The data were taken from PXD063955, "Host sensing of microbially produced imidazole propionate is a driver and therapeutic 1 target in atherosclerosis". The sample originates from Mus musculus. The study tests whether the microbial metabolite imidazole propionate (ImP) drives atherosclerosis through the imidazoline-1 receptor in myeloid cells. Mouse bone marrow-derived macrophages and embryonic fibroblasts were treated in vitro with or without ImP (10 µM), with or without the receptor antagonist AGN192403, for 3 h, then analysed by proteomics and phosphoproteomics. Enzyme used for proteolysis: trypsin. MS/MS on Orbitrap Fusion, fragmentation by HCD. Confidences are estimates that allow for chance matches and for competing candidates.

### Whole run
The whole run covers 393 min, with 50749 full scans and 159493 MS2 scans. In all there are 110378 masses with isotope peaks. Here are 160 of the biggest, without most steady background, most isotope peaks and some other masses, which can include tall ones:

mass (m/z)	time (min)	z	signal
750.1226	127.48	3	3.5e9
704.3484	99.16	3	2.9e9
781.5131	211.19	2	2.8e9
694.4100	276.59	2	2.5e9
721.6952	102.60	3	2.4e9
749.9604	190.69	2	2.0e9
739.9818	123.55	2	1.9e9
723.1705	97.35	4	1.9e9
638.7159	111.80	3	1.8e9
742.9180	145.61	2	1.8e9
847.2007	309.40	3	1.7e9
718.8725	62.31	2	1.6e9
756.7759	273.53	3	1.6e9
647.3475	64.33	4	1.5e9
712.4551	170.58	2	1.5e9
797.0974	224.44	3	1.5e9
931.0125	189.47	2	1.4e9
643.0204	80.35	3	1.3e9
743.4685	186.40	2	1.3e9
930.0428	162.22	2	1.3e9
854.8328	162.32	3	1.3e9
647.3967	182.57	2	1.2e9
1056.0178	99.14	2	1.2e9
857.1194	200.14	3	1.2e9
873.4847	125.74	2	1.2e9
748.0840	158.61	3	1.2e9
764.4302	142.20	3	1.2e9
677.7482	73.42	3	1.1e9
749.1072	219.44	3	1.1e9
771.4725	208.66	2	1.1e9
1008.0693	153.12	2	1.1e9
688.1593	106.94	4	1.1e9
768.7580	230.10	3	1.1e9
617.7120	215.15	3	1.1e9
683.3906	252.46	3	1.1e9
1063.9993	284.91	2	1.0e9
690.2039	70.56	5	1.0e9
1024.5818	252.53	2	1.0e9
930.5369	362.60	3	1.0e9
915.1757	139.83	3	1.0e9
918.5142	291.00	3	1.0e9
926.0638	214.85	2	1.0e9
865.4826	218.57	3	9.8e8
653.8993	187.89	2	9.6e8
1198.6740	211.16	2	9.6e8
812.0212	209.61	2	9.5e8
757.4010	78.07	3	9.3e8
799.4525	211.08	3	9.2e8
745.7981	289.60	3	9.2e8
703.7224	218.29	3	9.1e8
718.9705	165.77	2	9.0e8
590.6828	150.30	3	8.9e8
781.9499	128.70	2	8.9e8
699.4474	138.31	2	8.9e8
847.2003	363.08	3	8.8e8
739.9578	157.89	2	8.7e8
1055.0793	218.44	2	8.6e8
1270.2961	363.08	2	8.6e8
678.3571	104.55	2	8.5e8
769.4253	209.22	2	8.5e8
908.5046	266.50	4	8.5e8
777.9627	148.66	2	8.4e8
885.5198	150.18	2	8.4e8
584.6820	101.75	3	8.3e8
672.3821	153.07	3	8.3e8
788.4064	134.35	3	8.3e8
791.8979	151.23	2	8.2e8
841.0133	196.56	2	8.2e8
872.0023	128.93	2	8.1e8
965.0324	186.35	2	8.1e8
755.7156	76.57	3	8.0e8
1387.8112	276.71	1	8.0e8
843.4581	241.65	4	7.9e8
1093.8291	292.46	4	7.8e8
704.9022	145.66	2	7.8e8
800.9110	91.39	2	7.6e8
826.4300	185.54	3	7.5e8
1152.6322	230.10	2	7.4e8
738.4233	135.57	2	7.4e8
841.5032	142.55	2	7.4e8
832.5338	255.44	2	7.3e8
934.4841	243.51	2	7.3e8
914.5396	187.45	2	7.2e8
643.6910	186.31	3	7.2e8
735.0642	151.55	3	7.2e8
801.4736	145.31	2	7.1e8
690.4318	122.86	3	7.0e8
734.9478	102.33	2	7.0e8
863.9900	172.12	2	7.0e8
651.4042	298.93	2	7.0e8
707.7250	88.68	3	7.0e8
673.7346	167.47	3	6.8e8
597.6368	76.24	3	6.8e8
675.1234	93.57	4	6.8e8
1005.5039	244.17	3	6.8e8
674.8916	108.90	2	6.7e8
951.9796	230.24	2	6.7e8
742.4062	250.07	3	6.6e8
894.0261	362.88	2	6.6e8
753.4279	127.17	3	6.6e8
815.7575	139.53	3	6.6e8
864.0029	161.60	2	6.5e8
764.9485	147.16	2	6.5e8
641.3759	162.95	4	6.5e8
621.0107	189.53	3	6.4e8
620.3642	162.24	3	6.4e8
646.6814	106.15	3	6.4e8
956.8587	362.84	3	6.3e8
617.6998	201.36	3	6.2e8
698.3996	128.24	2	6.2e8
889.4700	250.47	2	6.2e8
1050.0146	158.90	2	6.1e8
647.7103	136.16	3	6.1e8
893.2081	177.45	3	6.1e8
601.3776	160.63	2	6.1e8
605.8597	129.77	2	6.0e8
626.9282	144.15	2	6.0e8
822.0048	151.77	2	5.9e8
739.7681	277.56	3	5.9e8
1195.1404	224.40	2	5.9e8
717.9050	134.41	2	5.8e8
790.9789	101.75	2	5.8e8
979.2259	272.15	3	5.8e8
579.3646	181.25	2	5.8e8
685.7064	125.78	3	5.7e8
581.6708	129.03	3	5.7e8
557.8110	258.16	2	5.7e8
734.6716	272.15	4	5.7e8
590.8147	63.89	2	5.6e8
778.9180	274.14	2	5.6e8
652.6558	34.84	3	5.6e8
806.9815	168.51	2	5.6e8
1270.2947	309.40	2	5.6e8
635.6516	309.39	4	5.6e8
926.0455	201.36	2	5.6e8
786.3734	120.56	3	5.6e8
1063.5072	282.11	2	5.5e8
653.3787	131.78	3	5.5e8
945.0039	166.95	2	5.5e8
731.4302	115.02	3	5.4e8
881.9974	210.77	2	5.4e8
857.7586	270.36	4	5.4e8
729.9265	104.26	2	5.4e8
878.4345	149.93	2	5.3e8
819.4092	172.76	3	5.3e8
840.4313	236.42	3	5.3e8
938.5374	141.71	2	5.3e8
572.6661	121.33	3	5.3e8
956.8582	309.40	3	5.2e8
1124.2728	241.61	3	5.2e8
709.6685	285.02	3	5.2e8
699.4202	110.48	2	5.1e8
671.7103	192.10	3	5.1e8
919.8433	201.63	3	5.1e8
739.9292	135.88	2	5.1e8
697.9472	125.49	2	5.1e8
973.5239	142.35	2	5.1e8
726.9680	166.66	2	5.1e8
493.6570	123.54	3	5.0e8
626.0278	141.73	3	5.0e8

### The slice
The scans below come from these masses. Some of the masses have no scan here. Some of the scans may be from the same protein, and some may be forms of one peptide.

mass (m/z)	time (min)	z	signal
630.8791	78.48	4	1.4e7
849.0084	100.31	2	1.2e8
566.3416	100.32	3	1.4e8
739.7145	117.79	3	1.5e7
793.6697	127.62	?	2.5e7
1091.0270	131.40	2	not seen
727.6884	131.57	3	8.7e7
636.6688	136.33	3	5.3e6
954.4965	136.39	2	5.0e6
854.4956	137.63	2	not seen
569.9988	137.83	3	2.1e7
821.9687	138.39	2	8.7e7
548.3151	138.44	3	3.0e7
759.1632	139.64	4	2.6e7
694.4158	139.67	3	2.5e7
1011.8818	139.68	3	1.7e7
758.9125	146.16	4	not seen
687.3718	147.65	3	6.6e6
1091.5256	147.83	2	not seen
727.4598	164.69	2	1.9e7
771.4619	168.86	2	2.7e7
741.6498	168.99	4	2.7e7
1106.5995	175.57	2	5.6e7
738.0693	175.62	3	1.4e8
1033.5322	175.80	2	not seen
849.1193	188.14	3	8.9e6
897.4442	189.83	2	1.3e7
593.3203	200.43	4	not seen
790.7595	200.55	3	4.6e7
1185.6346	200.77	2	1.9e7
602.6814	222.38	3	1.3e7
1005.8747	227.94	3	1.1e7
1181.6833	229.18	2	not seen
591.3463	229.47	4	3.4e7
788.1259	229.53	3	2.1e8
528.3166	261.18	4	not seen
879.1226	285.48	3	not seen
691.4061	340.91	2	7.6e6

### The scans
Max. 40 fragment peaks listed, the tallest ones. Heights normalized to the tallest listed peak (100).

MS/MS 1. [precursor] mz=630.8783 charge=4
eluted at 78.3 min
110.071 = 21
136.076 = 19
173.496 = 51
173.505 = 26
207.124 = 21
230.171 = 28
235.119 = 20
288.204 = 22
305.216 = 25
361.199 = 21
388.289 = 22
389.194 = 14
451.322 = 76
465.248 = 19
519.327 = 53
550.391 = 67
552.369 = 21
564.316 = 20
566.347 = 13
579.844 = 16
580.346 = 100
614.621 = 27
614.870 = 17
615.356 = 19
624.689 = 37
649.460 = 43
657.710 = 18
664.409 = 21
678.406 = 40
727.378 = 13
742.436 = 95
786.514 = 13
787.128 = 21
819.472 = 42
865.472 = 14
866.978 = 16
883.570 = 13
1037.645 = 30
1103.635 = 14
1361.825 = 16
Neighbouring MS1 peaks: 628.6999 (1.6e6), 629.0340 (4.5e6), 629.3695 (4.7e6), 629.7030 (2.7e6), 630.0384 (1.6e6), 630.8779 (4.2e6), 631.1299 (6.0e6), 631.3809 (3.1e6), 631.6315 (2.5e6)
Putative peptide: (+304.21)-C(+57.02)VYK(+304.21)PVQPGPHVVK(+304.21)
Confidence: near certain, 99%
Next best: none
Assignments: imm H at 110.071; imm Y at 136.076; int PH-CO at 207.124; int PH at 235.119; tag ion at 305.216; int PGPH at 389.194; y1 at 451.322; b1 at 465.248; y7²⁺ at 519.327; y2 at 550.391; b2 at 564.316; b4²⁺ at 580.346; b11³⁺ at 624.689; y3 at 649.460; b12³⁺ at 657.710; b6²⁺ at 678.406; b3 at 727.378; b7²⁺ at 742.436; y4 at 786.514; b9²⁺ at 819.472; y5 at 883.570; y7 at 1037.645; y10 at 1361.825

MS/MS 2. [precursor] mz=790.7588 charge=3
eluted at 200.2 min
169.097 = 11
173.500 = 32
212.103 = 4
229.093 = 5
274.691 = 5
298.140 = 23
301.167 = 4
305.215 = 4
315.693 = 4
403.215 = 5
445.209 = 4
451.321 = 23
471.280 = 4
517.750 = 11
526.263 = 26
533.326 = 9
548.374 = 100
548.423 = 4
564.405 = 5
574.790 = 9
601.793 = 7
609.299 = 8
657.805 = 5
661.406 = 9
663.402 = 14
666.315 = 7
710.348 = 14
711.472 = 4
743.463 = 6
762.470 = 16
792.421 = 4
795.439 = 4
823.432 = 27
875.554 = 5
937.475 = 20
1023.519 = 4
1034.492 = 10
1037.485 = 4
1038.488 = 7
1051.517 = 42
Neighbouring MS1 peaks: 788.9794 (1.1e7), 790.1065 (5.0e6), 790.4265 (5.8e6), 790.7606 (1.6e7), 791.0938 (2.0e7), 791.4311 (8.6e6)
Putative peptide: (+304.21)-SGC(+57.02)TINNPAEFIVDPK(+304.21)
Confidence: near certain, 99%
Next best: none
Assignments: int PA at 169.097; int NP at 212.103; int NN at 229.093; y2²⁺ at 274.691; int PAE at 298.140; tag ion at 305.215; int PAEF at 445.209; y1 at 451.321; y2 at 548.374; b3 at 609.299; y3 at 663.402; b4 at 710.348; y4 at 762.470; a5 at 795.439; b5 at 823.432; y5 at 875.554; b6 at 937.475; a7 at 1023.519; b7-NH3 at 1034.492; b7 at 1051.517

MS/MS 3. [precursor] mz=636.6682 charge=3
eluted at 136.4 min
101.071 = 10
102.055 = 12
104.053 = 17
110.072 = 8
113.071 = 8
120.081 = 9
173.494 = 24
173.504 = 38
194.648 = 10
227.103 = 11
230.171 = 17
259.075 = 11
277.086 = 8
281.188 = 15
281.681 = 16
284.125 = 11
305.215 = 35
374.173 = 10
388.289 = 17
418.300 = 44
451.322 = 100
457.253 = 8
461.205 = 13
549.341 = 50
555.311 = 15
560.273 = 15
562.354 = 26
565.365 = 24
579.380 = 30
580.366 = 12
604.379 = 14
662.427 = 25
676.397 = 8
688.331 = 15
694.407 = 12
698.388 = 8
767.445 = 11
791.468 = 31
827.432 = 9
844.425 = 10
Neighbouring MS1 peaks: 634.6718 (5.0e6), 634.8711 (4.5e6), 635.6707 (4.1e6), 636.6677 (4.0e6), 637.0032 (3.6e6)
Putative peptide: SPFEVQVGPEAGMQK(+304.21)
Confidence: near certain, 99%
Next best: none
Assignments: imm Q at 101.071; imm E at 102.055; imm M at 104.053; imm F at 120.081; y2-NH3²⁺ at 281.681; int GPE at 284.125; tag ion at 305.215; int PFE at 374.173; y1 at 451.322; b4 at 461.205; b5 at 560.273; y2-NH3 at 562.354; y2 at 579.380; b6 at 688.331; y4 at 767.445; b8 at 844.425

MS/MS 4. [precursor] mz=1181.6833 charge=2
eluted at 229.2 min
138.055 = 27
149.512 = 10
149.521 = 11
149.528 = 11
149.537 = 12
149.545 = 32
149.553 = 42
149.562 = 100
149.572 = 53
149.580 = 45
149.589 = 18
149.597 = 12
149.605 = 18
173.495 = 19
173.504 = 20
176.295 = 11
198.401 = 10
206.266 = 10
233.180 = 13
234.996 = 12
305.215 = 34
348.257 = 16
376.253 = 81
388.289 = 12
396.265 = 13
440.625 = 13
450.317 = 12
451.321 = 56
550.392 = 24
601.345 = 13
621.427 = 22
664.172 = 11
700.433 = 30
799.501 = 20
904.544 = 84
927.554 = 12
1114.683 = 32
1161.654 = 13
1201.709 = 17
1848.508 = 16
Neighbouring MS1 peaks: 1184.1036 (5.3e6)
Putative peptide: (+304.21)-APLNVQFSSPLPGEAVK(+304.21)
Confidence: near certain, 99%
Next best: none
Assignments: tag ion at 305.215; a1 at 348.257; b1 at 376.253; y1 at 451.321; y2 at 550.392; y3 at 621.427; b4 at 700.433; b5 at 799.501; y6 at 904.544; b6 at 927.554; y8 at 1114.683; b8 at 1161.654; y9 at 1201.709

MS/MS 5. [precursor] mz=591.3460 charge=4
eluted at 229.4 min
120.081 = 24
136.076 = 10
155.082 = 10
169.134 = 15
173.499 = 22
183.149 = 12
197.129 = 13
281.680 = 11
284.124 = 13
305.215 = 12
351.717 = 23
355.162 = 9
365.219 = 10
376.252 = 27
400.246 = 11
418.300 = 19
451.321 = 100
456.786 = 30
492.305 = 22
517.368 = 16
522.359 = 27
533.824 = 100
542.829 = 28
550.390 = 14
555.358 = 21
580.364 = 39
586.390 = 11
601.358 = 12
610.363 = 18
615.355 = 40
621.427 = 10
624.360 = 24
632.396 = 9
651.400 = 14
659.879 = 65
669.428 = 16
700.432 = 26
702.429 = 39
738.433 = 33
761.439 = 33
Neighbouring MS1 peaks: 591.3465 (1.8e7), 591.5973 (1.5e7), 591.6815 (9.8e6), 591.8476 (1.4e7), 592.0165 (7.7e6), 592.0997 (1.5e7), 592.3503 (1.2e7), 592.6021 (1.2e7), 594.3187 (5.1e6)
The same neutral mass as scan 4, at another charge and at about the same time. Recurring here: scan 4's b1, b4, y1, y2 and y3.
Putative peptide: (+304.21)-APLNVQFSSPLPGEAVK(+304.21)
Confidence: very likely, 90%
Next best: none
Assignments: imm F at 120.081; int PGE at 284.124; tag ion at 305.215; int PGEA at 355.162; int PLPG at 365.219; b1 at 376.252; y1 at 451.321; y2 at 550.390; b3 at 586.390; y9²⁺ at 601.358; y3 at 621.427; b4 at 700.432

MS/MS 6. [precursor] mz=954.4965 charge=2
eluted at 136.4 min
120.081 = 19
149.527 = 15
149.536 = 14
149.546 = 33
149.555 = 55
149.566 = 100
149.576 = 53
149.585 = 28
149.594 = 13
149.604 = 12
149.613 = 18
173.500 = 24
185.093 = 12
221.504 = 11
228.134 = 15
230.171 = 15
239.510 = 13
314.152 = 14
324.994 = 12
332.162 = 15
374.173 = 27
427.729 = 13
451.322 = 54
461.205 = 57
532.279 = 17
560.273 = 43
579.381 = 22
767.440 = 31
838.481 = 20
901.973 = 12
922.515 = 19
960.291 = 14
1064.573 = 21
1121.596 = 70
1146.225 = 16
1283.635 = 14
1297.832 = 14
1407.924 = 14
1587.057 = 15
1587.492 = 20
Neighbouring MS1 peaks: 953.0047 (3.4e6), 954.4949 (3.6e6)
The same neutral mass as scan 3, in a different charge state and at about the same time. Recurring here: scan 3's b4, b5, y1, y2 and y4.
Putative peptide: SPFEVQVGPEAGMQK(+304.21)
Confidence: near certain, 99%
Next best: none
Assignments: imm F at 120.081; b2 at 185.093; b3-H2O at 314.152; b3 at 332.162; int PFE at 374.173; y1 at 451.322; b4 at 461.205; a5 at 532.279; b5 at 560.273; y2 at 579.381; y4 at 767.440; y5 at 838.481; y14-H2O²⁺ at 901.973; y7 at 1064.573; y8 at 1121.596

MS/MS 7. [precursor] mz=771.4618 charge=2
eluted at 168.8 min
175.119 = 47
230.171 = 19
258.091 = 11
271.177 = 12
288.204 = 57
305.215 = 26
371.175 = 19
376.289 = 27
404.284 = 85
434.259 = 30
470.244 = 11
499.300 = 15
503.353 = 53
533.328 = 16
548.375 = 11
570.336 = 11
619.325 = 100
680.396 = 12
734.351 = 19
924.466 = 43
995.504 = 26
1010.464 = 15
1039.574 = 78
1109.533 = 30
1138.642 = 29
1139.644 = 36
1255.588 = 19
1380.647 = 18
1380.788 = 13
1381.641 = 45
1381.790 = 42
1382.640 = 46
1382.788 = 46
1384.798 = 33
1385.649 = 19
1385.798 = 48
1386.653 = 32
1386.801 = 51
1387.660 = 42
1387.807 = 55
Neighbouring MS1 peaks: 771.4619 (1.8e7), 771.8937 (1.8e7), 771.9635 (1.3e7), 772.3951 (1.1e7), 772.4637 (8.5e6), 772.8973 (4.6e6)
Putative peptide: (+304.21)-VVPC(+57.02)LVAPVAGR
Confidence: very likely, 90%
Next best: none
Assignments: y1 at 175.119; tag ion at 305.215; int PC(+57.02)L at 371.175; a1 at 376.289; b1 at 404.284; int VPC(+57.02)L at 470.244; y5 at 499.300; b2 at 503.353; y6 at 570.336; y10 at 1039.574; y11 at 1138.642; y11 13C at 1139.644
Probably mixed in: (+304.21)-EVFEDAMEIR (2+, m/z 771.89): y2 at 288.204; b2 at 533.328; y5 at 619.325; b3 at 680.396; y6 at 734.351; b5 at 924.466; b6 at 995.504; y8 at 1010.464; y9 at 1109.533; b8 at 1255.588

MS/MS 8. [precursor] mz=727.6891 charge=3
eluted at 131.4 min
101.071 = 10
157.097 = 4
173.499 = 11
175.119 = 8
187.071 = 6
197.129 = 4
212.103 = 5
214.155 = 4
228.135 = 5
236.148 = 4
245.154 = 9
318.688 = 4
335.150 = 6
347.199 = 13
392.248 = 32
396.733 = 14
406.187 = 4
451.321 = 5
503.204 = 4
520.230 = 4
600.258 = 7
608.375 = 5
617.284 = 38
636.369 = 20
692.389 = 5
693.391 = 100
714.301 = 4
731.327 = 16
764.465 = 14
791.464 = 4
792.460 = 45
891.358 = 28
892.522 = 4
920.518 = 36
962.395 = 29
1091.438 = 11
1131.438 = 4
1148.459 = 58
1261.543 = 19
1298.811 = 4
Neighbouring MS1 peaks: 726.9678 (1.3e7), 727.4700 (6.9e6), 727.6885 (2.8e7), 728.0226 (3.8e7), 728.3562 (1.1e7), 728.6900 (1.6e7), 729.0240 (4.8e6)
Putative peptide: (+304.21)-SPFGVQIGEAC(+57.02)NPNAC(+57.02)R
Confidence: near certain, 99%
Next best: none
Assignments: imm Q at 101.071; int GV at 157.097; y1 at 175.119; int GE at 187.071; int NP at 212.103; int VQ at 228.135; y2 at 335.150; b1 at 392.248; y3 at 406.187; y4-NH3 at 503.204; y4 at 520.230; y5-NH3 at 600.258; a3 at 608.375; y5 at 617.284; b3 at 636.369; b4 at 693.391; y6-NH3 at 714.301; y6 at 731.327; a5 at 764.465; b5 at 792.460; y7 at 891.358; a6 at 892.522; b6 at 920.518; y8 at 962.395; y9 at 1091.438; y10-NH3 at 1131.438; y10 at 1148.459; y11 at 1261.543

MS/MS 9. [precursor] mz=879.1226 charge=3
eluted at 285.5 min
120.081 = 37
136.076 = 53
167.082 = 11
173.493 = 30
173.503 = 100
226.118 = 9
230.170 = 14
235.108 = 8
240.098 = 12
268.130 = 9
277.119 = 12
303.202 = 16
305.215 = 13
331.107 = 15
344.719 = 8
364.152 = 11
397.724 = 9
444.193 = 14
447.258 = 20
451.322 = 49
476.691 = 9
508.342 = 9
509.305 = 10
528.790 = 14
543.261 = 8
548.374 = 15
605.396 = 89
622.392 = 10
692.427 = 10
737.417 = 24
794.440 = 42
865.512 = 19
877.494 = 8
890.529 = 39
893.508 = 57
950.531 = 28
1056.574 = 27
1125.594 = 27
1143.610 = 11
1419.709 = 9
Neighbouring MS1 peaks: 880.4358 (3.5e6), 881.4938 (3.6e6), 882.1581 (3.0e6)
Putative peptide: (+304.21)-GFLDGVYSFEYYPSTPGK(+304.21)
Confidence: near certain, 99%
Next best: none
Assignments: imm F at 120.081; imm Y at 136.076; int SF at 235.108; int FE at 277.119; y3²⁺ at 303.202; tag ion at 305.215; y4-H2O²⁺ at 344.719; int SFE at 364.152; y1 at 451.322; y2 at 508.342; b2 at 509.305; y3 at 605.396; b3 at 622.392; b4 at 737.417; b5 at 794.440; a6 at 865.512; y6 at 890.529; b6 at 893.508; b7 at 1056.574; b8-H2O at 1125.594; b8 at 1143.610; b10 at 1419.709

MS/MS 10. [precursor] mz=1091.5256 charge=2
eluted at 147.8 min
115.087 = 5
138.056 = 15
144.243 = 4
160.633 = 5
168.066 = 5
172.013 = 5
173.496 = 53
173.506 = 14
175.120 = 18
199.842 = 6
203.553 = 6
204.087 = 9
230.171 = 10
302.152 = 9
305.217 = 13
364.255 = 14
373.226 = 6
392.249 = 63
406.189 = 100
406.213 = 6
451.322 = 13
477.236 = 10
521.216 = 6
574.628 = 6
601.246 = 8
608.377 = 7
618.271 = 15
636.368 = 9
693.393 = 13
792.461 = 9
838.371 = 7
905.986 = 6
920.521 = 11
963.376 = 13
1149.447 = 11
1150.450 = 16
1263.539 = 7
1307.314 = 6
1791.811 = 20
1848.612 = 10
Compared with scan 8, this peptide measures about 0.99 Da heavier. Shared peaks include that scan's b1, b3, b4, b5, b6, y1 and y3. Shifted by that mass: scan 8's y4 to 521.216, y5 to 618.271, y8 to 963.376, y10 to 1149.447.
Putative peptide: (+304.21)-SPFGVQIGEAC(+57.02)NPN(+0.98)AC(+57.02)R
Confidence: near certain, 99%
Next best: none
Assignments: y1 at 175.120; int PFG at 302.152; tag ion at 305.217; a1 at 364.255; b1 at 392.249; y3 at 406.189; y4 at 521.216; y5-NH3 at 601.246; a3 at 608.377; y5 at 618.271; b3 at 636.368; b4 at 693.393; b5 at 792.461; y15-H2O²⁺ at 838.371; b6 at 920.521; y8 at 963.376; y10 at 1149.447

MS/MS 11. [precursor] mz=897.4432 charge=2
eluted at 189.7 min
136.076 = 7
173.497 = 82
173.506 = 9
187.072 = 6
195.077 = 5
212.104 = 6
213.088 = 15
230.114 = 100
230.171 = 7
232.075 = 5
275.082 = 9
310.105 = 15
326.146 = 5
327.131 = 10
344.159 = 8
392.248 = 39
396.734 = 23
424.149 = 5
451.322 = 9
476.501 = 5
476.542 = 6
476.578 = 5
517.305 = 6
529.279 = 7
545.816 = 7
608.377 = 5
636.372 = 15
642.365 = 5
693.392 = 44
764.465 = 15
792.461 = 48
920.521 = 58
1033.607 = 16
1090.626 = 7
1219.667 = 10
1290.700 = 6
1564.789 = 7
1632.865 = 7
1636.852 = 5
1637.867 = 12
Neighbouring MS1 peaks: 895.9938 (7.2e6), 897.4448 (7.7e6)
Against scan 8, the neutral mass is about 387.17 Da lighter. The peaks in common include that scan's b1, b3, b4, b5 and b6. Shifted by that mass: scan 8's y5 to 230.114 (y2 here), y6 to 344.159 (y3 here).
Putative peptide: (+304.21)-SPFGVQIGEAC(+57.02)NPN
Confidence: near certain, 99%
Next best: none
Assignments: int GE at 187.072; y2-H2O at 212.104; y2-NH3 at 213.088; y2 at 230.114; int AC(+57.02) at 232.075; int C(+57.02)N at 275.082; y3-H2O at 326.146; y3-NH3 at 327.131; y3 at 344.159; b1 at 392.248; int PFGVQ at 529.279; a3 at 608.377; b3 at 636.372; int PFGVQI at 642.365; b4 at 693.392; a5 at 764.465; b5 at 792.461; b6 at 920.521; b7 at 1033.607; b8 at 1090.626; b9 at 1219.667; b10 at 1290.700; b12 at 1564.789

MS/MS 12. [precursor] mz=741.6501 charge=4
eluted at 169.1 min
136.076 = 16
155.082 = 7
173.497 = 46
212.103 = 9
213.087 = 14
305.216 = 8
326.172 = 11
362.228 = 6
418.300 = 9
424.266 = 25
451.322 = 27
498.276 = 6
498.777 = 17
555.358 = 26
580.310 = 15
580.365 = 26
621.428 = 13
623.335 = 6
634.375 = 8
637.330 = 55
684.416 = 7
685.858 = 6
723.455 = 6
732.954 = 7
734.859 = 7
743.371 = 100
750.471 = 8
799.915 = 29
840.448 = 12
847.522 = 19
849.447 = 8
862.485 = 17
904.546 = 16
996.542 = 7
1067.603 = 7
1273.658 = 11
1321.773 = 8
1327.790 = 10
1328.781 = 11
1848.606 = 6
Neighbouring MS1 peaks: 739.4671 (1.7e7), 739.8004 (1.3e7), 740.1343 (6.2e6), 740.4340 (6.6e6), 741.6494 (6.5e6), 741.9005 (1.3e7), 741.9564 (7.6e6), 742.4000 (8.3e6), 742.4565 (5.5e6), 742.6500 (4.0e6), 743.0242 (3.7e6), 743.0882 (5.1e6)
Putative peptide: (+304.21)-IHPATGDYNPDLVQAYGPGLEK(+304.21)
Confidence: near certain, 99%
Next best: none
Assignments: imm Y at 136.076; int GP at 155.082; int NP at 212.103; int PD at 213.087; tag ion at 305.216; int PDL at 326.172; b4²⁺ at 362.228; b1 at 418.300; y5²⁺ at 424.266; y1 at 451.322; b7²⁺ at 498.777; b2 at 555.358; b8²⁺ at 580.310; y2 at 580.365; b9²⁺ at 637.330; b10²⁺ at 685.858; b4 at 723.455; b11-NH3²⁺ at 734.859; b11²⁺ at 743.371; y4 at 750.471; b12²⁺ at 799.915; b13-H2O²⁺ at 840.448; y5 at 847.522; b13²⁺ at 849.447; y6 at 904.546; b7 at 996.542; y7 at 1067.603; b9 at 1273.658

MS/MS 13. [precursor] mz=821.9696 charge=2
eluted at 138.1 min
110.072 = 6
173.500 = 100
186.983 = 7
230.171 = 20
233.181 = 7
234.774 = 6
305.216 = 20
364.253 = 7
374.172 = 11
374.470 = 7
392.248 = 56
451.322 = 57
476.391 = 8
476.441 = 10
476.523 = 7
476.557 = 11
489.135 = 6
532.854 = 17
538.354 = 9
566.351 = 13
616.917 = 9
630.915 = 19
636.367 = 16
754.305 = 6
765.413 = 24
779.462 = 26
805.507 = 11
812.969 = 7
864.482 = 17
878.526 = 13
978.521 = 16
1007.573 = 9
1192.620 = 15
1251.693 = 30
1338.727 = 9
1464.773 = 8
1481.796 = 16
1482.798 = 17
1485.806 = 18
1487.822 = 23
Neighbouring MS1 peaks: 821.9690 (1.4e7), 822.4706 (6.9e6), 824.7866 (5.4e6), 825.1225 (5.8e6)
Putative peptide: (+304.21)-SPFEVNVDK(+304.21)
Confidence: near certain, 99%
Next best: none
Assignments: tag ion at 305.216; a1 at 364.253; int PFE at 374.172; b1 at 392.248; y1 at 451.322; y2 at 566.351; b3 at 636.367; b4 at 765.413; y4 at 779.462; parent-H2O²⁺ at 812.969; b5 at 864.482; y5 at 878.526; b6 at 978.521; y6 at 1007.573; b8 at 1192.620; y8 at 1251.693

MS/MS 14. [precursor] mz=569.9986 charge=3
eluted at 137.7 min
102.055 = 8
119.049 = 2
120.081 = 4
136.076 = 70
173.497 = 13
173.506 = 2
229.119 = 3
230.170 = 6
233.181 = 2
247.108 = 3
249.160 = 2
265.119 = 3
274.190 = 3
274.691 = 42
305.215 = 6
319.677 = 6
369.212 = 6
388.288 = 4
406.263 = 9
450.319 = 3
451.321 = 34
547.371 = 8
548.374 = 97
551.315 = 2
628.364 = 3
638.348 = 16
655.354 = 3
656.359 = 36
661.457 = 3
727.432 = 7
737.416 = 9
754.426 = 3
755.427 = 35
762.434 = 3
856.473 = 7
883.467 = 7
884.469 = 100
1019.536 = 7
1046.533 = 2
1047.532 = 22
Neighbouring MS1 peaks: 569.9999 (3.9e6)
Putative peptide: (+304.21)-TYSVEYLPK(+304.21)
Confidence: near certain, 99%
Next best: none
Assignments: imm E at 102.055; imm Y at 136.076; int VE at 229.119; y2²⁺ at 274.691; tag ion at 305.215; b1 at 406.263; y1 at 451.321; y2 at 548.374; b2-H2O at 551.315; a3 at 628.364; b3-H2O at 638.348; b3 at 656.359; y3 at 661.457; a4 at 727.432; b4-H2O at 737.416; b4 at 755.427; a5 at 856.473; b5 at 884.469; a6 at 1019.536; b6 at 1047.532

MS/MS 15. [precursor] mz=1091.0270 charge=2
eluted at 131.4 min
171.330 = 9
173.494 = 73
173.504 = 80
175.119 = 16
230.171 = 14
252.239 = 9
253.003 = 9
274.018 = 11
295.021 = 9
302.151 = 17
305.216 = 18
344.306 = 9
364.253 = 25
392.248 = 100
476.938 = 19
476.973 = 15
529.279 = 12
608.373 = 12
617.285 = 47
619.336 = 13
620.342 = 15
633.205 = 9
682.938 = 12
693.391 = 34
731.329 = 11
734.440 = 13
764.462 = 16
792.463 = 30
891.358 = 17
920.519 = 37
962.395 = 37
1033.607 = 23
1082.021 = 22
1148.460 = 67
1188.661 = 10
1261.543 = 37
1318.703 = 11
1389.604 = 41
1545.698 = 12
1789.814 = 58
Same neutral mass as scan 8, in a different charge state and at about the same time. Recurring here: that scan's b6, y1, y5, y6, y7, y8, y10 and y11.
Putative peptide: (+304.21)-SPFGVQIGEAC(+57.02)NPNAC(+57.02)R
Confidence: near certain, 99%
Next best: none
Assignments: y1 at 175.119; int PFG at 302.151; tag ion at 305.216; a1 at 364.253; b1 at 392.248; int PFGVQ at 529.279; a3 at 608.373; y5 at 617.285; b4 at 693.391; y6 at 731.329; a5 at 764.462; b5 at 792.463; y7 at 891.358; b6 at 920.519; y8 at 962.395; b7 at 1033.607; parent-H2O²⁺ at 1082.021; y10 at 1148.460; y11 at 1261.543; y12 at 1389.604; y14 at 1545.698; y16 at 1789.814

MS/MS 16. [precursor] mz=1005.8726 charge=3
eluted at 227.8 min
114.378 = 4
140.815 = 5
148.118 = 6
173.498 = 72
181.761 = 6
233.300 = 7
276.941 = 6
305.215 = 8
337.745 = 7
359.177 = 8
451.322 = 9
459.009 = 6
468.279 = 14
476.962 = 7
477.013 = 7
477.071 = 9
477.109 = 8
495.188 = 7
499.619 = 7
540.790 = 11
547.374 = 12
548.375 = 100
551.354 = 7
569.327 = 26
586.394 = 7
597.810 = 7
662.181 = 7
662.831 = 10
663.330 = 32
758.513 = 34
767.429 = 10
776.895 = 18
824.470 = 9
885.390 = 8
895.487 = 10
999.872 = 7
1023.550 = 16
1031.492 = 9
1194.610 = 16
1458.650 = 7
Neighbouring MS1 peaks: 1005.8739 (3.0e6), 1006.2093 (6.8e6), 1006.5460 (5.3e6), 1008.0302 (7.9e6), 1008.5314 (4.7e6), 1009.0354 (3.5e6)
Putative peptide: (+304.21)-YTPTQQGNMQVLVTYGGDPIPK(+304.21)
Confidence: very likely, 90%
Next best: none
Assignments: tag ion at 305.215; int MQV at 359.177; y1 at 451.322; b1 at 468.279; y2 at 548.375; b2 at 569.327; y4 at 758.513; b4 at 767.429; b5 at 895.487; parent-H2O³⁺ at 999.872; b6 at 1023.550; b8 at 1194.610

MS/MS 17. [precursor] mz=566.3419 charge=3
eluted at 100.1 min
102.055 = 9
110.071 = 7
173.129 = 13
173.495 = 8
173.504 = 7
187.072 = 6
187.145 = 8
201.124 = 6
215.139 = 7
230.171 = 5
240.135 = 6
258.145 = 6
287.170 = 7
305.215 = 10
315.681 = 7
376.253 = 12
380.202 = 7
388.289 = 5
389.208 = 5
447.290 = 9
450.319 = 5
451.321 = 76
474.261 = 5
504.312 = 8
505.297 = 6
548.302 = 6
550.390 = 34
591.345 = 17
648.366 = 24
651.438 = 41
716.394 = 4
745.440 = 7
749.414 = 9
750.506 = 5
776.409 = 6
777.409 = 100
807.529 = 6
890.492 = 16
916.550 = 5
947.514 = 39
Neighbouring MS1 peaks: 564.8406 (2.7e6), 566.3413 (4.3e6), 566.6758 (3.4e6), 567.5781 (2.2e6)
Putative peptide: (+304.21)-AAGSGELGVTVK(+304.21)
Confidence: near certain, 99%
Next best: none
Assignments: imm E at 102.055; int VT-CO at 173.129; int GE at 187.072; int VT at 201.124; int GVT-H2O at 240.135; int GVT at 258.145; tag ion at 305.215; b1 at 376.253; b2 at 447.290; y1 at 451.321; b3 at 504.312; y2 at 550.390; b4 at 591.345; b5 at 648.366; y3 at 651.438; a6 at 749.414; y4 at 750.506; b6 at 777.409; y5 at 807.529; b7 at 890.492; b8 at 947.514

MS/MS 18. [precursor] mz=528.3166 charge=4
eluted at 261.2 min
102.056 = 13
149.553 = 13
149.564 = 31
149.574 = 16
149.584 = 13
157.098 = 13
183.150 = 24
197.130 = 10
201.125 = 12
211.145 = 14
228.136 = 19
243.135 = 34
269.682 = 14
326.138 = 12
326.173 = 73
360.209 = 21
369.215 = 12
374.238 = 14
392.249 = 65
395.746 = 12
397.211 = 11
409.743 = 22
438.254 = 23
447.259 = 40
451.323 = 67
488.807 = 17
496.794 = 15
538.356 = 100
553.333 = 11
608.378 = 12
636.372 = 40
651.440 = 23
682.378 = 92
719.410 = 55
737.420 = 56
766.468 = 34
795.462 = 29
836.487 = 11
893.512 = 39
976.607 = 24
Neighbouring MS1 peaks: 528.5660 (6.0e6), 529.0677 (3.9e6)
Putative peptide: (+304.21)-SPFTVGVAAPLDLSK(+304.21)
Confidence: near certain, 99%
Next best: none
Assignments: int VG at 157.098; int PL-CO at 183.150; int TV at 201.125; int PL at 211.145; int GVA at 228.136; y2²⁺ at 269.682; int PLD at 326.173; b1 at 392.249; int APLD at 397.211; y1 at 451.323; y6²⁺ at 488.807; y2 at 538.356; a3 at 608.378; b3 at 636.372; y3 at 651.440; b4-H2O at 719.410; b4 at 737.420; y4 at 766.468; b5 at 836.487; b6 at 893.512; y6 at 976.607

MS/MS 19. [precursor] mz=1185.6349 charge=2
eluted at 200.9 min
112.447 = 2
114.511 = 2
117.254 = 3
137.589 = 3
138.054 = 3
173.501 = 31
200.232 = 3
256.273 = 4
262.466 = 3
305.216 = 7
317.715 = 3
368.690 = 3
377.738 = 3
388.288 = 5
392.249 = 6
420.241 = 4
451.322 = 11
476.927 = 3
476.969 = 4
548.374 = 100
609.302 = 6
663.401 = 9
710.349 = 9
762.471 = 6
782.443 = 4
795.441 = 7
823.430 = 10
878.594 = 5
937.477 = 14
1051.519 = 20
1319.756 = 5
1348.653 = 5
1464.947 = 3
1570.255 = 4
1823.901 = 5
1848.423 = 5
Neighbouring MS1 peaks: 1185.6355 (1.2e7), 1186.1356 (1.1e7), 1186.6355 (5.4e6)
The same neutral mass as scan 2, at another charge. Recurring here: that scan's b4, b5, b6, b7, y1, y2, y3 and y4.
Putative peptide: (+304.21)-SGC(+57.02)TINNPAEFIVDPK(+304.21)
Confidence: near certain, 99%
Next best: none
Assignments: tag ion at 305.216; b1 at 392.249; y1 at 451.322; y2 at 548.374; b3 at 609.302; y3 at 663.401; b4 at 710.349; y4 at 762.471; a5 at 795.441; b5 at 823.430; b6 at 937.477; b7 at 1051.519; y9 at 1319.756; b10 at 1348.653

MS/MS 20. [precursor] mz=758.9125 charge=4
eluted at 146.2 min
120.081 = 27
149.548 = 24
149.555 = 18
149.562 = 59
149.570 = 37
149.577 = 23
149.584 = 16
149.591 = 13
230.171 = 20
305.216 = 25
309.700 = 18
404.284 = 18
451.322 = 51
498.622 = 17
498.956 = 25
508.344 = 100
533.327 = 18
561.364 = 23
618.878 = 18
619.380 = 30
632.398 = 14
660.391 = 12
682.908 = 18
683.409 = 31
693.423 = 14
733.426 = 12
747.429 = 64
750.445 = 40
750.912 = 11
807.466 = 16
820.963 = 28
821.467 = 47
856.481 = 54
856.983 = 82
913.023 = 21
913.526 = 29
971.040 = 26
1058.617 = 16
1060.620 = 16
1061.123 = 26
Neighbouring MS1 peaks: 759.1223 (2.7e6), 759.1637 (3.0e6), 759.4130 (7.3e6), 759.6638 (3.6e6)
Putative peptide: (+304.21)-VEVGK(+304.21)DQEFAIDTNGAGGQGK(+304.21)
Confidence: very likely, 90%
Next best: none
Assignments: imm F at 120.081; tag ion at 305.216; b1 at 404.284; y1 at 451.322; y2 at 508.344; b2 at 533.327; b5²⁺ at 561.364; b6²⁺ at 618.878; y3-NH3 at 619.380; b3 at 632.398; b7²⁺ at 682.908; y4 at 693.423; y5-NH3 at 733.426; b8²⁺ at 747.429; y5 at 750.445; b9²⁺ at 820.963; b9²⁺ 13C at 821.467; b10²⁺ at 856.481; b10²⁺ 13C at 856.983; b11²⁺ at 913.023; b11²⁺ 13C at 913.526

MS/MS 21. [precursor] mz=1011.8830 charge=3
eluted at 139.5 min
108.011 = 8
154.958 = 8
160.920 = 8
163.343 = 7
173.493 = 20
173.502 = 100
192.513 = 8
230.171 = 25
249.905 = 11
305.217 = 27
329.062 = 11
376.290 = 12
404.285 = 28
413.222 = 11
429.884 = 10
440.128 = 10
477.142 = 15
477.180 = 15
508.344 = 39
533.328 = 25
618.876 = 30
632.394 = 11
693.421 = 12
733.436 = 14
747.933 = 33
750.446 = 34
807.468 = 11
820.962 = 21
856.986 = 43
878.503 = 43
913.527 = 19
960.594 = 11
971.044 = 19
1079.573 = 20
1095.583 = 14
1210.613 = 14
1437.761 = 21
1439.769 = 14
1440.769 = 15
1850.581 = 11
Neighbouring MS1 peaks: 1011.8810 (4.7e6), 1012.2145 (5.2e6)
Relative to scan 20, this peptide measures about 1.01 Da heavier. Shared peaks include that scan's b1, b2, b3, b6²⁺, b9²⁺, y2, y4 and y5.
Putative peptide: (+304.21)-VEVGK(+304.21)DQEFAIDTN(+0.98)GAGGQGK(+304.21)
Confidence: toss-up, 50%
Next best: (+304.21)-VEVGK(+304.21)DQ(+0.98)EFAIDTNGAGGQGK(+304.21), long shot, 30%; other, long shot, 20%
Localization is not certain.
Assignments (best match): tag ion at 305.217; a1 at 376.290; b1 at 404.285; y2 at 508.344; b2 at 533.328; b6²⁺ at 618.876; b3 at 632.394; y4 at 693.421; y5 at 750.446; b9²⁺ at 820.962; y7 at 878.503

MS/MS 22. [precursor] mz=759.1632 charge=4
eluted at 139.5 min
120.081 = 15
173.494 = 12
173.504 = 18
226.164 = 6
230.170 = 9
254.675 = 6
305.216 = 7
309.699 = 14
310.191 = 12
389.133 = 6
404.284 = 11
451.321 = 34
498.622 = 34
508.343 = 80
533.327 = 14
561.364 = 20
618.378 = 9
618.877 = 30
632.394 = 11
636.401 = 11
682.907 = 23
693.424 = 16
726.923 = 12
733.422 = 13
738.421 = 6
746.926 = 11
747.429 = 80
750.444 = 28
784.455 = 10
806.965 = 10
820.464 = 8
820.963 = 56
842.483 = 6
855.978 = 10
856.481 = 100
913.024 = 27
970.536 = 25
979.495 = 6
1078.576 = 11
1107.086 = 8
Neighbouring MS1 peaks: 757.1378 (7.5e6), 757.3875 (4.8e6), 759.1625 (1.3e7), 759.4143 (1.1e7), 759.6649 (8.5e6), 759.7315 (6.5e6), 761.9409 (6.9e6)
Compared with scan 20, this peptide measures about 1.00 Da heavier. The peaks in common include that scan's b8²⁺, b9²⁺, b10²⁺, b11²⁺, y1, y2, y4 and y5.
Putative peptide: (+304.21)-VEVGK(+304.21)DQEFAIDTN(+0.98)GAGGQGK(+304.21)
Confidence: very likely, 95%
Next best: none
Assignments: imm F at 120.081; y1²⁺ at 226.164; y2²⁺ at 254.675; tag ion at 305.216; y3-NH3²⁺ at 310.191; int DTN(+0.98)G at 389.133; b1 at 404.284; y1 at 451.321; y2 at 508.343; b2 at 533.327; b5²⁺ at 561.364; b6²⁺ at 618.877; b3 at 632.394; y3 at 636.401; b7²⁺ at 682.907; y4 at 693.424; y5-NH3 at 733.422; b8-H2O²⁺ at 738.421; b8²⁺ at 747.429; y5 at 750.444; b9²⁺ at 820.963; b10²⁺ at 856.481; b11²⁺ at 913.024; b12²⁺ at 970.536; b14²⁺ at 1078.576; b15²⁺ at 1107.086

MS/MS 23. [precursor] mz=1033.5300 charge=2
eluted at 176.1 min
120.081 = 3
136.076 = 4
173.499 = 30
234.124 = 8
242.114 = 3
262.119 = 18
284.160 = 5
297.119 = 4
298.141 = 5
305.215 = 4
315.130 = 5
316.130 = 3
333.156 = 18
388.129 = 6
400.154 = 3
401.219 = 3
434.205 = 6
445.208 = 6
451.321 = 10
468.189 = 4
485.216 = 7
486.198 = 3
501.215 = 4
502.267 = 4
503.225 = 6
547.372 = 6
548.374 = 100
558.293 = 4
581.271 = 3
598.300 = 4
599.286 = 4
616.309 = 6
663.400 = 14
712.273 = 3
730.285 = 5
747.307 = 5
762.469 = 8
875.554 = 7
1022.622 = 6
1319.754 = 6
Compared with scan 2, the neutral mass is about 304.21 Da lighter. Shared peaks include scan 2's y1, y2, y3, y4 and y5. Shifted by that mass: scan 2's b7 to 747.307.
Putative peptide: SGC(+57.02)TINNPAEFIVDPK(+304.21)
Confidence: very likely, 90%
Next best: none
Assignments: imm F at 120.081; int PAE at 298.141; tag ion at 305.215; b4-H2O at 388.129; int PAEF at 445.208; y1 at 451.321; b5-H2O at 501.215; y2 at 548.374; int PAEFI at 558.293; y3 at 663.400; b7-NH3 at 730.285; b7 at 747.307; y4 at 762.469; y5 at 875.554; y6 at 1022.622; y9 at 1319.754

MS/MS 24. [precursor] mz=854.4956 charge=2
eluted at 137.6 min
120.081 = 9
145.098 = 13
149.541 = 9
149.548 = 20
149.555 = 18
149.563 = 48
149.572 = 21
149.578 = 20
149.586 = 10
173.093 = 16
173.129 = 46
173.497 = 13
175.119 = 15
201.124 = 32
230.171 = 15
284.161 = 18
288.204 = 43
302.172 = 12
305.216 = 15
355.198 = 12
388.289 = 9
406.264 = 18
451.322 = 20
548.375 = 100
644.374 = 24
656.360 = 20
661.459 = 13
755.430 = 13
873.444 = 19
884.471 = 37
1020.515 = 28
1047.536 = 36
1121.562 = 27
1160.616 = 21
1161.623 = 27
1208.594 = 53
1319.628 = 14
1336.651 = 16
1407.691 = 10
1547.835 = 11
Same neutral mass as scan 14, at another charge and at about the same time. Shared peaks include scan 14's b1, b3, b4, b5, b6, y1, y2 and y3.
Putative peptide: (+304.21)-TYSVEYLPK(+304.21)
Confidence: near certain, 99%
Next best: none
Assignments: tag ion at 305.216; b1 at 406.264; y1 at 451.322; y2 at 548.375; b3 at 656.360; y3 at 661.459; b4 at 755.430; b5 at 884.471; b6 at 1047.536; b7 at 1160.616; b7 13C at 1161.623

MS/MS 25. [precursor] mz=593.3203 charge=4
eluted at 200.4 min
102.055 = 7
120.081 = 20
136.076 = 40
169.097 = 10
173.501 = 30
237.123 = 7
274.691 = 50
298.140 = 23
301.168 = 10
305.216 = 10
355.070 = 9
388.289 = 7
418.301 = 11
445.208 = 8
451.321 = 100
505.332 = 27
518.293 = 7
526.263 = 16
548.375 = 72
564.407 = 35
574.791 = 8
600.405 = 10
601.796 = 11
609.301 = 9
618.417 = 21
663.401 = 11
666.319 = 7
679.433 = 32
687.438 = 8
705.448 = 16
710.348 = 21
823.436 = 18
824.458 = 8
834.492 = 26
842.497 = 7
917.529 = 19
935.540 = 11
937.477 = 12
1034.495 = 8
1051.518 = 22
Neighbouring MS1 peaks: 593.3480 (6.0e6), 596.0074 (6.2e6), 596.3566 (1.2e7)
Same neutral mass as scan 2, in a different charge state and at about the same time. The peaks in common include that scan's b4, b5, b6, b7, y1, y2, y2²⁺ and y3.
Putative peptide: (+304.21)-SGC(+57.02)TINNPAEFIVDPK(+304.21)
Confidence: near certain, 99%
Next best: none
Assignments: imm E at 102.055; imm F at 120.081; int PA at 169.097; y2²⁺ at 274.691; int PAE at 298.140; tag ion at 305.216; int PAEF at 445.208; y1 at 451.321; y2 at 548.375; b3 at 609.301; y3 at 663.401; b4 at 710.348; b5 at 823.436; b6 at 937.477; b7-NH3 at 1034.495; b7 at 1051.518

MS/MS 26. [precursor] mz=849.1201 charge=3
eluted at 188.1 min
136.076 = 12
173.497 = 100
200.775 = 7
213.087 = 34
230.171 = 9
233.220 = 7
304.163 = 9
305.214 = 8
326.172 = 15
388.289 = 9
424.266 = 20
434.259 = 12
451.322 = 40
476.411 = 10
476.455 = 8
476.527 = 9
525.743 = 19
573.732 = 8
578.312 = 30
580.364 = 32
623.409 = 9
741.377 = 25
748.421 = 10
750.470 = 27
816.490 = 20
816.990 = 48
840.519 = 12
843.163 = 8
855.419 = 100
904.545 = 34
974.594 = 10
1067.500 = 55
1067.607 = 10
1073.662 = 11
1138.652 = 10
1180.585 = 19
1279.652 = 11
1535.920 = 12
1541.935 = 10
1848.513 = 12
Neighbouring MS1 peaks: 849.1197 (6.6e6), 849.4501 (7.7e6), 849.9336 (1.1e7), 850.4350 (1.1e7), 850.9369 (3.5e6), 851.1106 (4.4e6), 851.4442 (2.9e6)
Relative to scan 12, this peptide measures about 418.23 Da lighter. The peaks in common include scan 12's y1, y2, y4, y5²⁺, y6 and y7. Moved by the same mass: that scan's b7 to 578.312 (b3 here), b9 to 855.419 (b5 here).
Putative peptide: (+304.21)-TGDYNPDLVQAYGPGLEK(+304.21)
Confidence: near certain, 99%
Next best: none
Assignments: imm Y at 136.076; int PD at 213.087; tag ion at 305.214; int PDL at 326.172; y5²⁺ at 424.266; y1 at 451.322; b3 at 578.312; y2 at 580.364; b4 at 741.377; y4 at 750.470; b5 at 855.419; y6 at 904.545; b7 at 1067.500; y7 at 1067.607; y8 at 1138.652; b8 at 1180.585; b9 at 1279.652

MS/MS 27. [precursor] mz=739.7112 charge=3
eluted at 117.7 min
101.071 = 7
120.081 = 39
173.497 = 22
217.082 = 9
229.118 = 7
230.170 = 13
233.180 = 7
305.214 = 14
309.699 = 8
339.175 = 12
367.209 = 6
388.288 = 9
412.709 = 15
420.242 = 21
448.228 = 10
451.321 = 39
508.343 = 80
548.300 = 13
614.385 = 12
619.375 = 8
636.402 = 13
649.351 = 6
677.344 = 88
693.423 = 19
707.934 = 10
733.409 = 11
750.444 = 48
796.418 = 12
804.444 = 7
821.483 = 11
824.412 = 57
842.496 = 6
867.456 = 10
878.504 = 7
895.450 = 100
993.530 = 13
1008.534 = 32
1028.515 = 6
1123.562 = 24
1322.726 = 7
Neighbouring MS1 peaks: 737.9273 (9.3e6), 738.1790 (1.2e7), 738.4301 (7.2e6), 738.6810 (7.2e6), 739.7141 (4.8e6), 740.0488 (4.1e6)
Compared with scan 22, this peptide measures about 816.51 Da lighter. The peaks in common include scan 22's y1, y2, y3, y4 and y5.
Putative peptide: (+304.21)-DQEFAIDTN(+0.98)GAGGQGK(+304.21)
Confidence: near certain, 98%
Next best: none
Assignments: imm Q at 101.071; imm F at 120.081; int DT at 217.082; int ID at 229.118; tag ion at 305.214; y5-NH3²⁺ at 367.209; b1 at 420.242; y1 at 451.321; y2 at 508.343; b2 at 548.300; y3-NH3 at 619.375; y3 at 636.402; a3 at 649.351; b3 at 677.344; y4 at 693.423; y5 at 750.444; a4 at 796.418; y6 at 821.483; b4 at 824.412; a5 at 867.456; y7 at 878.504; b5 at 895.450; y8 at 993.530; b6 at 1008.534; b7 at 1123.562

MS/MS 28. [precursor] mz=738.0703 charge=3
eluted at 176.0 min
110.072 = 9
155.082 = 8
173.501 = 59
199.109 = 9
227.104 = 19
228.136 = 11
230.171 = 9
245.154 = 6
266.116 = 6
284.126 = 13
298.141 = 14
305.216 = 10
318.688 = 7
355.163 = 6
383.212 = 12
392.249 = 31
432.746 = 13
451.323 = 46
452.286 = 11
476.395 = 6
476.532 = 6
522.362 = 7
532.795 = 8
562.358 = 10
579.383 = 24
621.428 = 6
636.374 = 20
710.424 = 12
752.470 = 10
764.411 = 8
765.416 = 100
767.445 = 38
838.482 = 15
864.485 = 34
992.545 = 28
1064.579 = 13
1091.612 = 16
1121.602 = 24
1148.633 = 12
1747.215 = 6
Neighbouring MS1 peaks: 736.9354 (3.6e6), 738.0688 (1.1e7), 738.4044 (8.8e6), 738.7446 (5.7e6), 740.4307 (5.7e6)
Relative to scan 3, this peptide measures about 304.21 Da heavier. Recurring here: scan 3's y1, y2 and y4. Shifted by that mass: that scan's b4 to 765.416, b5 to 864.485, b6 to 992.545, b8 to 1148.633.
Putative peptide: (+304.21)-SPFEVQVGPEAGMQK(+304.21)
Confidence: near certain, 99%
Next best: none
Assignments: int GP at 155.082; int PE-CO at 199.109; int PE at 227.104; int VQ at 228.136; int GPE-H2O at 266.116; int GPE at 284.126; int PEA at 298.141; tag ion at 305.216; int GPEA at 355.163; b1 at 392.249; y1 at 451.323; y7²⁺ at 532.795; y2-NH3 at 562.358; y2 at 579.383; b3 at 636.374; y3 at 710.424; b4 at 765.416; y4 at 767.445; y5 at 838.482; b5 at 864.485; b6 at 992.545; y7 at 1064.579; b7 at 1091.612; y8 at 1121.602; b8 at 1148.633

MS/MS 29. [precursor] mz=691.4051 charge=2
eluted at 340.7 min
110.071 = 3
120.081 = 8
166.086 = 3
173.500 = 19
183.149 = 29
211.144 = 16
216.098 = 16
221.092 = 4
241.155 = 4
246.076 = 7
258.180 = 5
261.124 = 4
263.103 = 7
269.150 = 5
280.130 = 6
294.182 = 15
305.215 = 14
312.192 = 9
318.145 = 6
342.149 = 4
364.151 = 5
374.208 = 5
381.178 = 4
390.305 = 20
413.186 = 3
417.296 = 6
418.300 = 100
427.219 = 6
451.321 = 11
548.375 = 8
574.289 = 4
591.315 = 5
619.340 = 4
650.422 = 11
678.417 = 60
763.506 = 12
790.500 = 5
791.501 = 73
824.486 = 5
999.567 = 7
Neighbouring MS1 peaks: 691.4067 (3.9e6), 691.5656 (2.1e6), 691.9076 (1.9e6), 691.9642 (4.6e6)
Putative peptide: (+304.21)-IPYLPITNF
Confidence: near certain, 99%
Next best: none
Assignments: imm F at 120.081; y1 at 166.086; int LP-CO at 183.149; int LP at 211.144; int TN at 216.098; int PY at 261.124; y2-NH3 at 263.103; y2 at 280.130; int PIT-H2O at 294.182; tag ion at 305.215; int PIT at 312.192; y3-NH3 at 364.151; int PYL at 374.208; y3 at 381.178; a1 at 390.305; b1 at 418.300; y5-NH3 at 574.289; y5 at 591.315; a3 at 650.422; b3 at 678.417; a4 at 763.506; b4 at 791.501

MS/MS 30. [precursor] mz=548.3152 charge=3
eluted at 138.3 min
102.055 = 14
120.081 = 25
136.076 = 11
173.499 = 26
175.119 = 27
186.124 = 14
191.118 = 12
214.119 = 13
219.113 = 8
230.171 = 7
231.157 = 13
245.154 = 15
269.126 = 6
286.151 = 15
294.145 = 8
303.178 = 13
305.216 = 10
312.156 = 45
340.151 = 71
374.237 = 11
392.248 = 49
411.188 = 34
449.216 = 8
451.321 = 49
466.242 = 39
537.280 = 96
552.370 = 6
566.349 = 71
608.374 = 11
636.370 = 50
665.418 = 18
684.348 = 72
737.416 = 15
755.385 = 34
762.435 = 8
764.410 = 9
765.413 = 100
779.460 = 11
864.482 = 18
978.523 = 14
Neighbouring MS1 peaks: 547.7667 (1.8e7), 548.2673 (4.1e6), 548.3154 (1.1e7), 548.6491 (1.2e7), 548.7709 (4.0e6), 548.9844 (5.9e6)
Same neutral mass as scan 13, at another charge and at about the same time. Recurring here: that scan's b1, b3, b4, b5, b6, y1, y2 and y4.
Putative peptide: (+304.21)-SPFEVNVDK(+304.21)
Confidence: near certain, 99%
Next best: none
Assignments: imm E at 102.055; imm F at 120.081; tag ion at 305.216; b1 at 392.248; y1 at 451.321; y2 at 566.349; a3 at 608.374; b3 at 636.370; y3 at 665.418; a4 at 737.416; y4-NH3 at 762.435; b4 at 765.413; y4 at 779.460; b5 at 864.482; b6 at 978.523

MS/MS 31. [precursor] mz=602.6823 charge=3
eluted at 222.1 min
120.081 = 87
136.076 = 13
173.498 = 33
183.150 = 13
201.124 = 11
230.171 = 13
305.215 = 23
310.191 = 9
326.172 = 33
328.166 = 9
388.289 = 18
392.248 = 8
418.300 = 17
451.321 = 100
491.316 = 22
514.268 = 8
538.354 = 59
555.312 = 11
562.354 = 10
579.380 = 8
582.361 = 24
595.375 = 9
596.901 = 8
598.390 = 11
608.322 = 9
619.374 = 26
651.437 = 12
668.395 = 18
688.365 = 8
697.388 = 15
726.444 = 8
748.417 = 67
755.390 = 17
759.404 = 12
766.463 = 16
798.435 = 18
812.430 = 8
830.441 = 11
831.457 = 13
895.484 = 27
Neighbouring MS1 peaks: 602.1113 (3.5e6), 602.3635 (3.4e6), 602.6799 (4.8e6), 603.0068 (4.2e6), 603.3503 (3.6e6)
Against scan 18, the neutral mass is about 304.21 Da lighter. The peaks in common include that scan's y1, y2, y3 and y4.
Putative peptide: SPFTVGVAAPLDLSK(+304.21)
Confidence: near certain, 99%
Next best: none
Assignments: imm F at 120.081; tag ion at 305.215; int PLD at 326.172; y1 at 451.321; b5-H2O at 514.268; y2 at 538.354; y3 at 651.437; b7 at 688.365; b8 at 759.404; y4 at 766.463; b9-H2O at 812.430; b9 at 830.441

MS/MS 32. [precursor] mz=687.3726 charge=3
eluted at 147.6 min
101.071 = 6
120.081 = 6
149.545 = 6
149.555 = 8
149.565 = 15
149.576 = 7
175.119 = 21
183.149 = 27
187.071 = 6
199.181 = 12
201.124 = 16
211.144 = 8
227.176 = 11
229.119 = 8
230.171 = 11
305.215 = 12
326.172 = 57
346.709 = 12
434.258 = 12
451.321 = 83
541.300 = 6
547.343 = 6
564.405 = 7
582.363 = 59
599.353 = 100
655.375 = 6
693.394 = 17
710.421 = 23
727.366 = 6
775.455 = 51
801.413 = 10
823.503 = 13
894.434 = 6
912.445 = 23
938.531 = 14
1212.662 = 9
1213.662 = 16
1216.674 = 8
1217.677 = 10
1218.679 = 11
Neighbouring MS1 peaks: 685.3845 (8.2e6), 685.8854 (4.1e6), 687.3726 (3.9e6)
Putative peptide: ILAQDGEGQPIDIQMK(+304.21)
Confidence: near certain, 99%
Next best: none
Assignments: imm Q at 101.071; a2 at 199.181; b2 at 227.176; tag ion at 305.215; int PID at 326.172; y1 at 451.321; b5 at 541.300; y2 at 582.363; y3-NH3 at 693.394; y3 at 710.421; b7 at 727.366; y4 at 823.503; b9-H2O at 894.434; b9 at 912.445; y5 at 938.531

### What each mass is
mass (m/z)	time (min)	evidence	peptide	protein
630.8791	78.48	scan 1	(+304.21)-C(+57.02)VYK(+304.21)PVQPGPHVVK(+304.21)	Flnb
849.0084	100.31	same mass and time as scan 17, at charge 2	(+304.21)-AAGSGELGVTVK(+304.21)	Flnb
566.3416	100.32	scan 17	(+304.21)-AAGSGELGVTVK(+304.21)	Flnb
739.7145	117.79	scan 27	(+304.21)-DQEFAIDTN(+0.98)GAGGQGK(+304.21)	Flnb
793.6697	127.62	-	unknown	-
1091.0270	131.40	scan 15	(+304.21)-SPFGVQIGEAC(+57.02)NPNAC(+57.02)R	Flnb
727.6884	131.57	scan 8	(+304.21)-SPFGVQIGEAC(+57.02)NPNAC(+57.02)R	Flnb
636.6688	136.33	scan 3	SPFEVQVGPEAGMQK(+304.21)	Flnb
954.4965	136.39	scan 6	SPFEVQVGPEAGMQK(+304.21)	Flnb
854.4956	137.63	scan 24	(+304.21)-TYSVEYLPK(+304.21)	Flnb
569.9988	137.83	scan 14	(+304.21)-TYSVEYLPK(+304.21)	Flnb
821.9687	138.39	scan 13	(+304.21)-SPFEVNVDK(+304.21)	Flnb
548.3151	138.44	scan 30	(+304.21)-SPFEVNVDK(+304.21)	Flnb
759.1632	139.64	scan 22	(+304.21)-VEVGK(+304.21)DQEFAIDTN(+0.98)GAGGQGK(+304.21)	Flnb
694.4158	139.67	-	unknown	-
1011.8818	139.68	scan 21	(+304.21)-VEVGK(+304.21)DQEFAIDTN(+0.98)GAGGQGK(+304.21) (site uncertain)	Flnb
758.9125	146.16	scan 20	(+304.21)-VEVGK(+304.21)DQEFAIDTNGAGGQGK(+304.21)	Flnb
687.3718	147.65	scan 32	ILAQDGEGQPIDIQMK(+304.21)	Flnb
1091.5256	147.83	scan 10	(+304.21)-SPFGVQIGEAC(+57.02)NPN(+0.98)AC(+57.02)R	Flnb
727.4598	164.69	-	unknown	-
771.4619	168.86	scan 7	(+304.21)-VVPC(+57.02)LVAPVAGR	Flnb
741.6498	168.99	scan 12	(+304.21)-IHPATGDYNPDLVQAYGPGLEK(+304.21)	Flnb
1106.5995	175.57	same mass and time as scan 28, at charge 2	(+304.21)-SPFEVQVGPEAGMQK(+304.21)	Flnb
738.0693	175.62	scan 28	(+304.21)-SPFEVQVGPEAGMQK(+304.21)	Flnb
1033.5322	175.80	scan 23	SGC(+57.02)TINNPAEFIVDPK(+304.21)	Flnb
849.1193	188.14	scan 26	(+304.21)-TGDYNPDLVQAYGPGLEK(+304.21)	Flnb
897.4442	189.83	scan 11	(+304.21)-SPFGVQIGEAC(+57.02)NPN	Flnb
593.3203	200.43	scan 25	(+304.21)-SGC(+57.02)TINNPAEFIVDPK(+304.21)	Flnb
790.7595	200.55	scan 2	(+304.21)-SGC(+57.02)TINNPAEFIVDPK(+304.21)	Flnb
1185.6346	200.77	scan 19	(+304.21)-SGC(+57.02)TINNPAEFIVDPK(+304.21)	Flnb
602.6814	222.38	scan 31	SPFTVGVAAPLDLSK(+304.21)	Flnb
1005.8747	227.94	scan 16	(+304.21)-YTPTQQGNMQVLVTYGGDPIPK(+304.21)	Flnb
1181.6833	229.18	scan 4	(+304.21)-APLNVQFSSPLPGEAVK(+304.21)	Flnb
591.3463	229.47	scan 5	(+304.21)-APLNVQFSSPLPGEAVK(+304.21)	Flnb
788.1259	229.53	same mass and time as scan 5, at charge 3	(+304.21)-APLNVQFSSPLPGEAVK(+304.21)	Flnb
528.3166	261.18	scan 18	(+304.21)-SPFTVGVAAPLDLSK(+304.21)	Flnb
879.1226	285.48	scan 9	(+304.21)-GFLDGVYSFEYYPSTPGK(+304.21)	Flnb
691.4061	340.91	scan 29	(+304.21)-IPYLPITNF	Flnb

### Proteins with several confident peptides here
- Scans 1, 2, 3, 4, 5, 6, 7, 8, 9, 10, 11, 12, 13, 14, 15, 16, 17, 18, 19, 20, 21, 22, 23, 24, 25, 26, 27, 28, 29, 30, 31 and 32: 19 peptides of Filamin-B (Flnb, Q80X90). These scans cover residues 153-161, 314-322, 341-349, 416-429, 440-456, 481-492, 505-522, 537-551, 636-673, 682-697, 878-894, 910-946, 956-976 and 988-999 of its 2602 residues.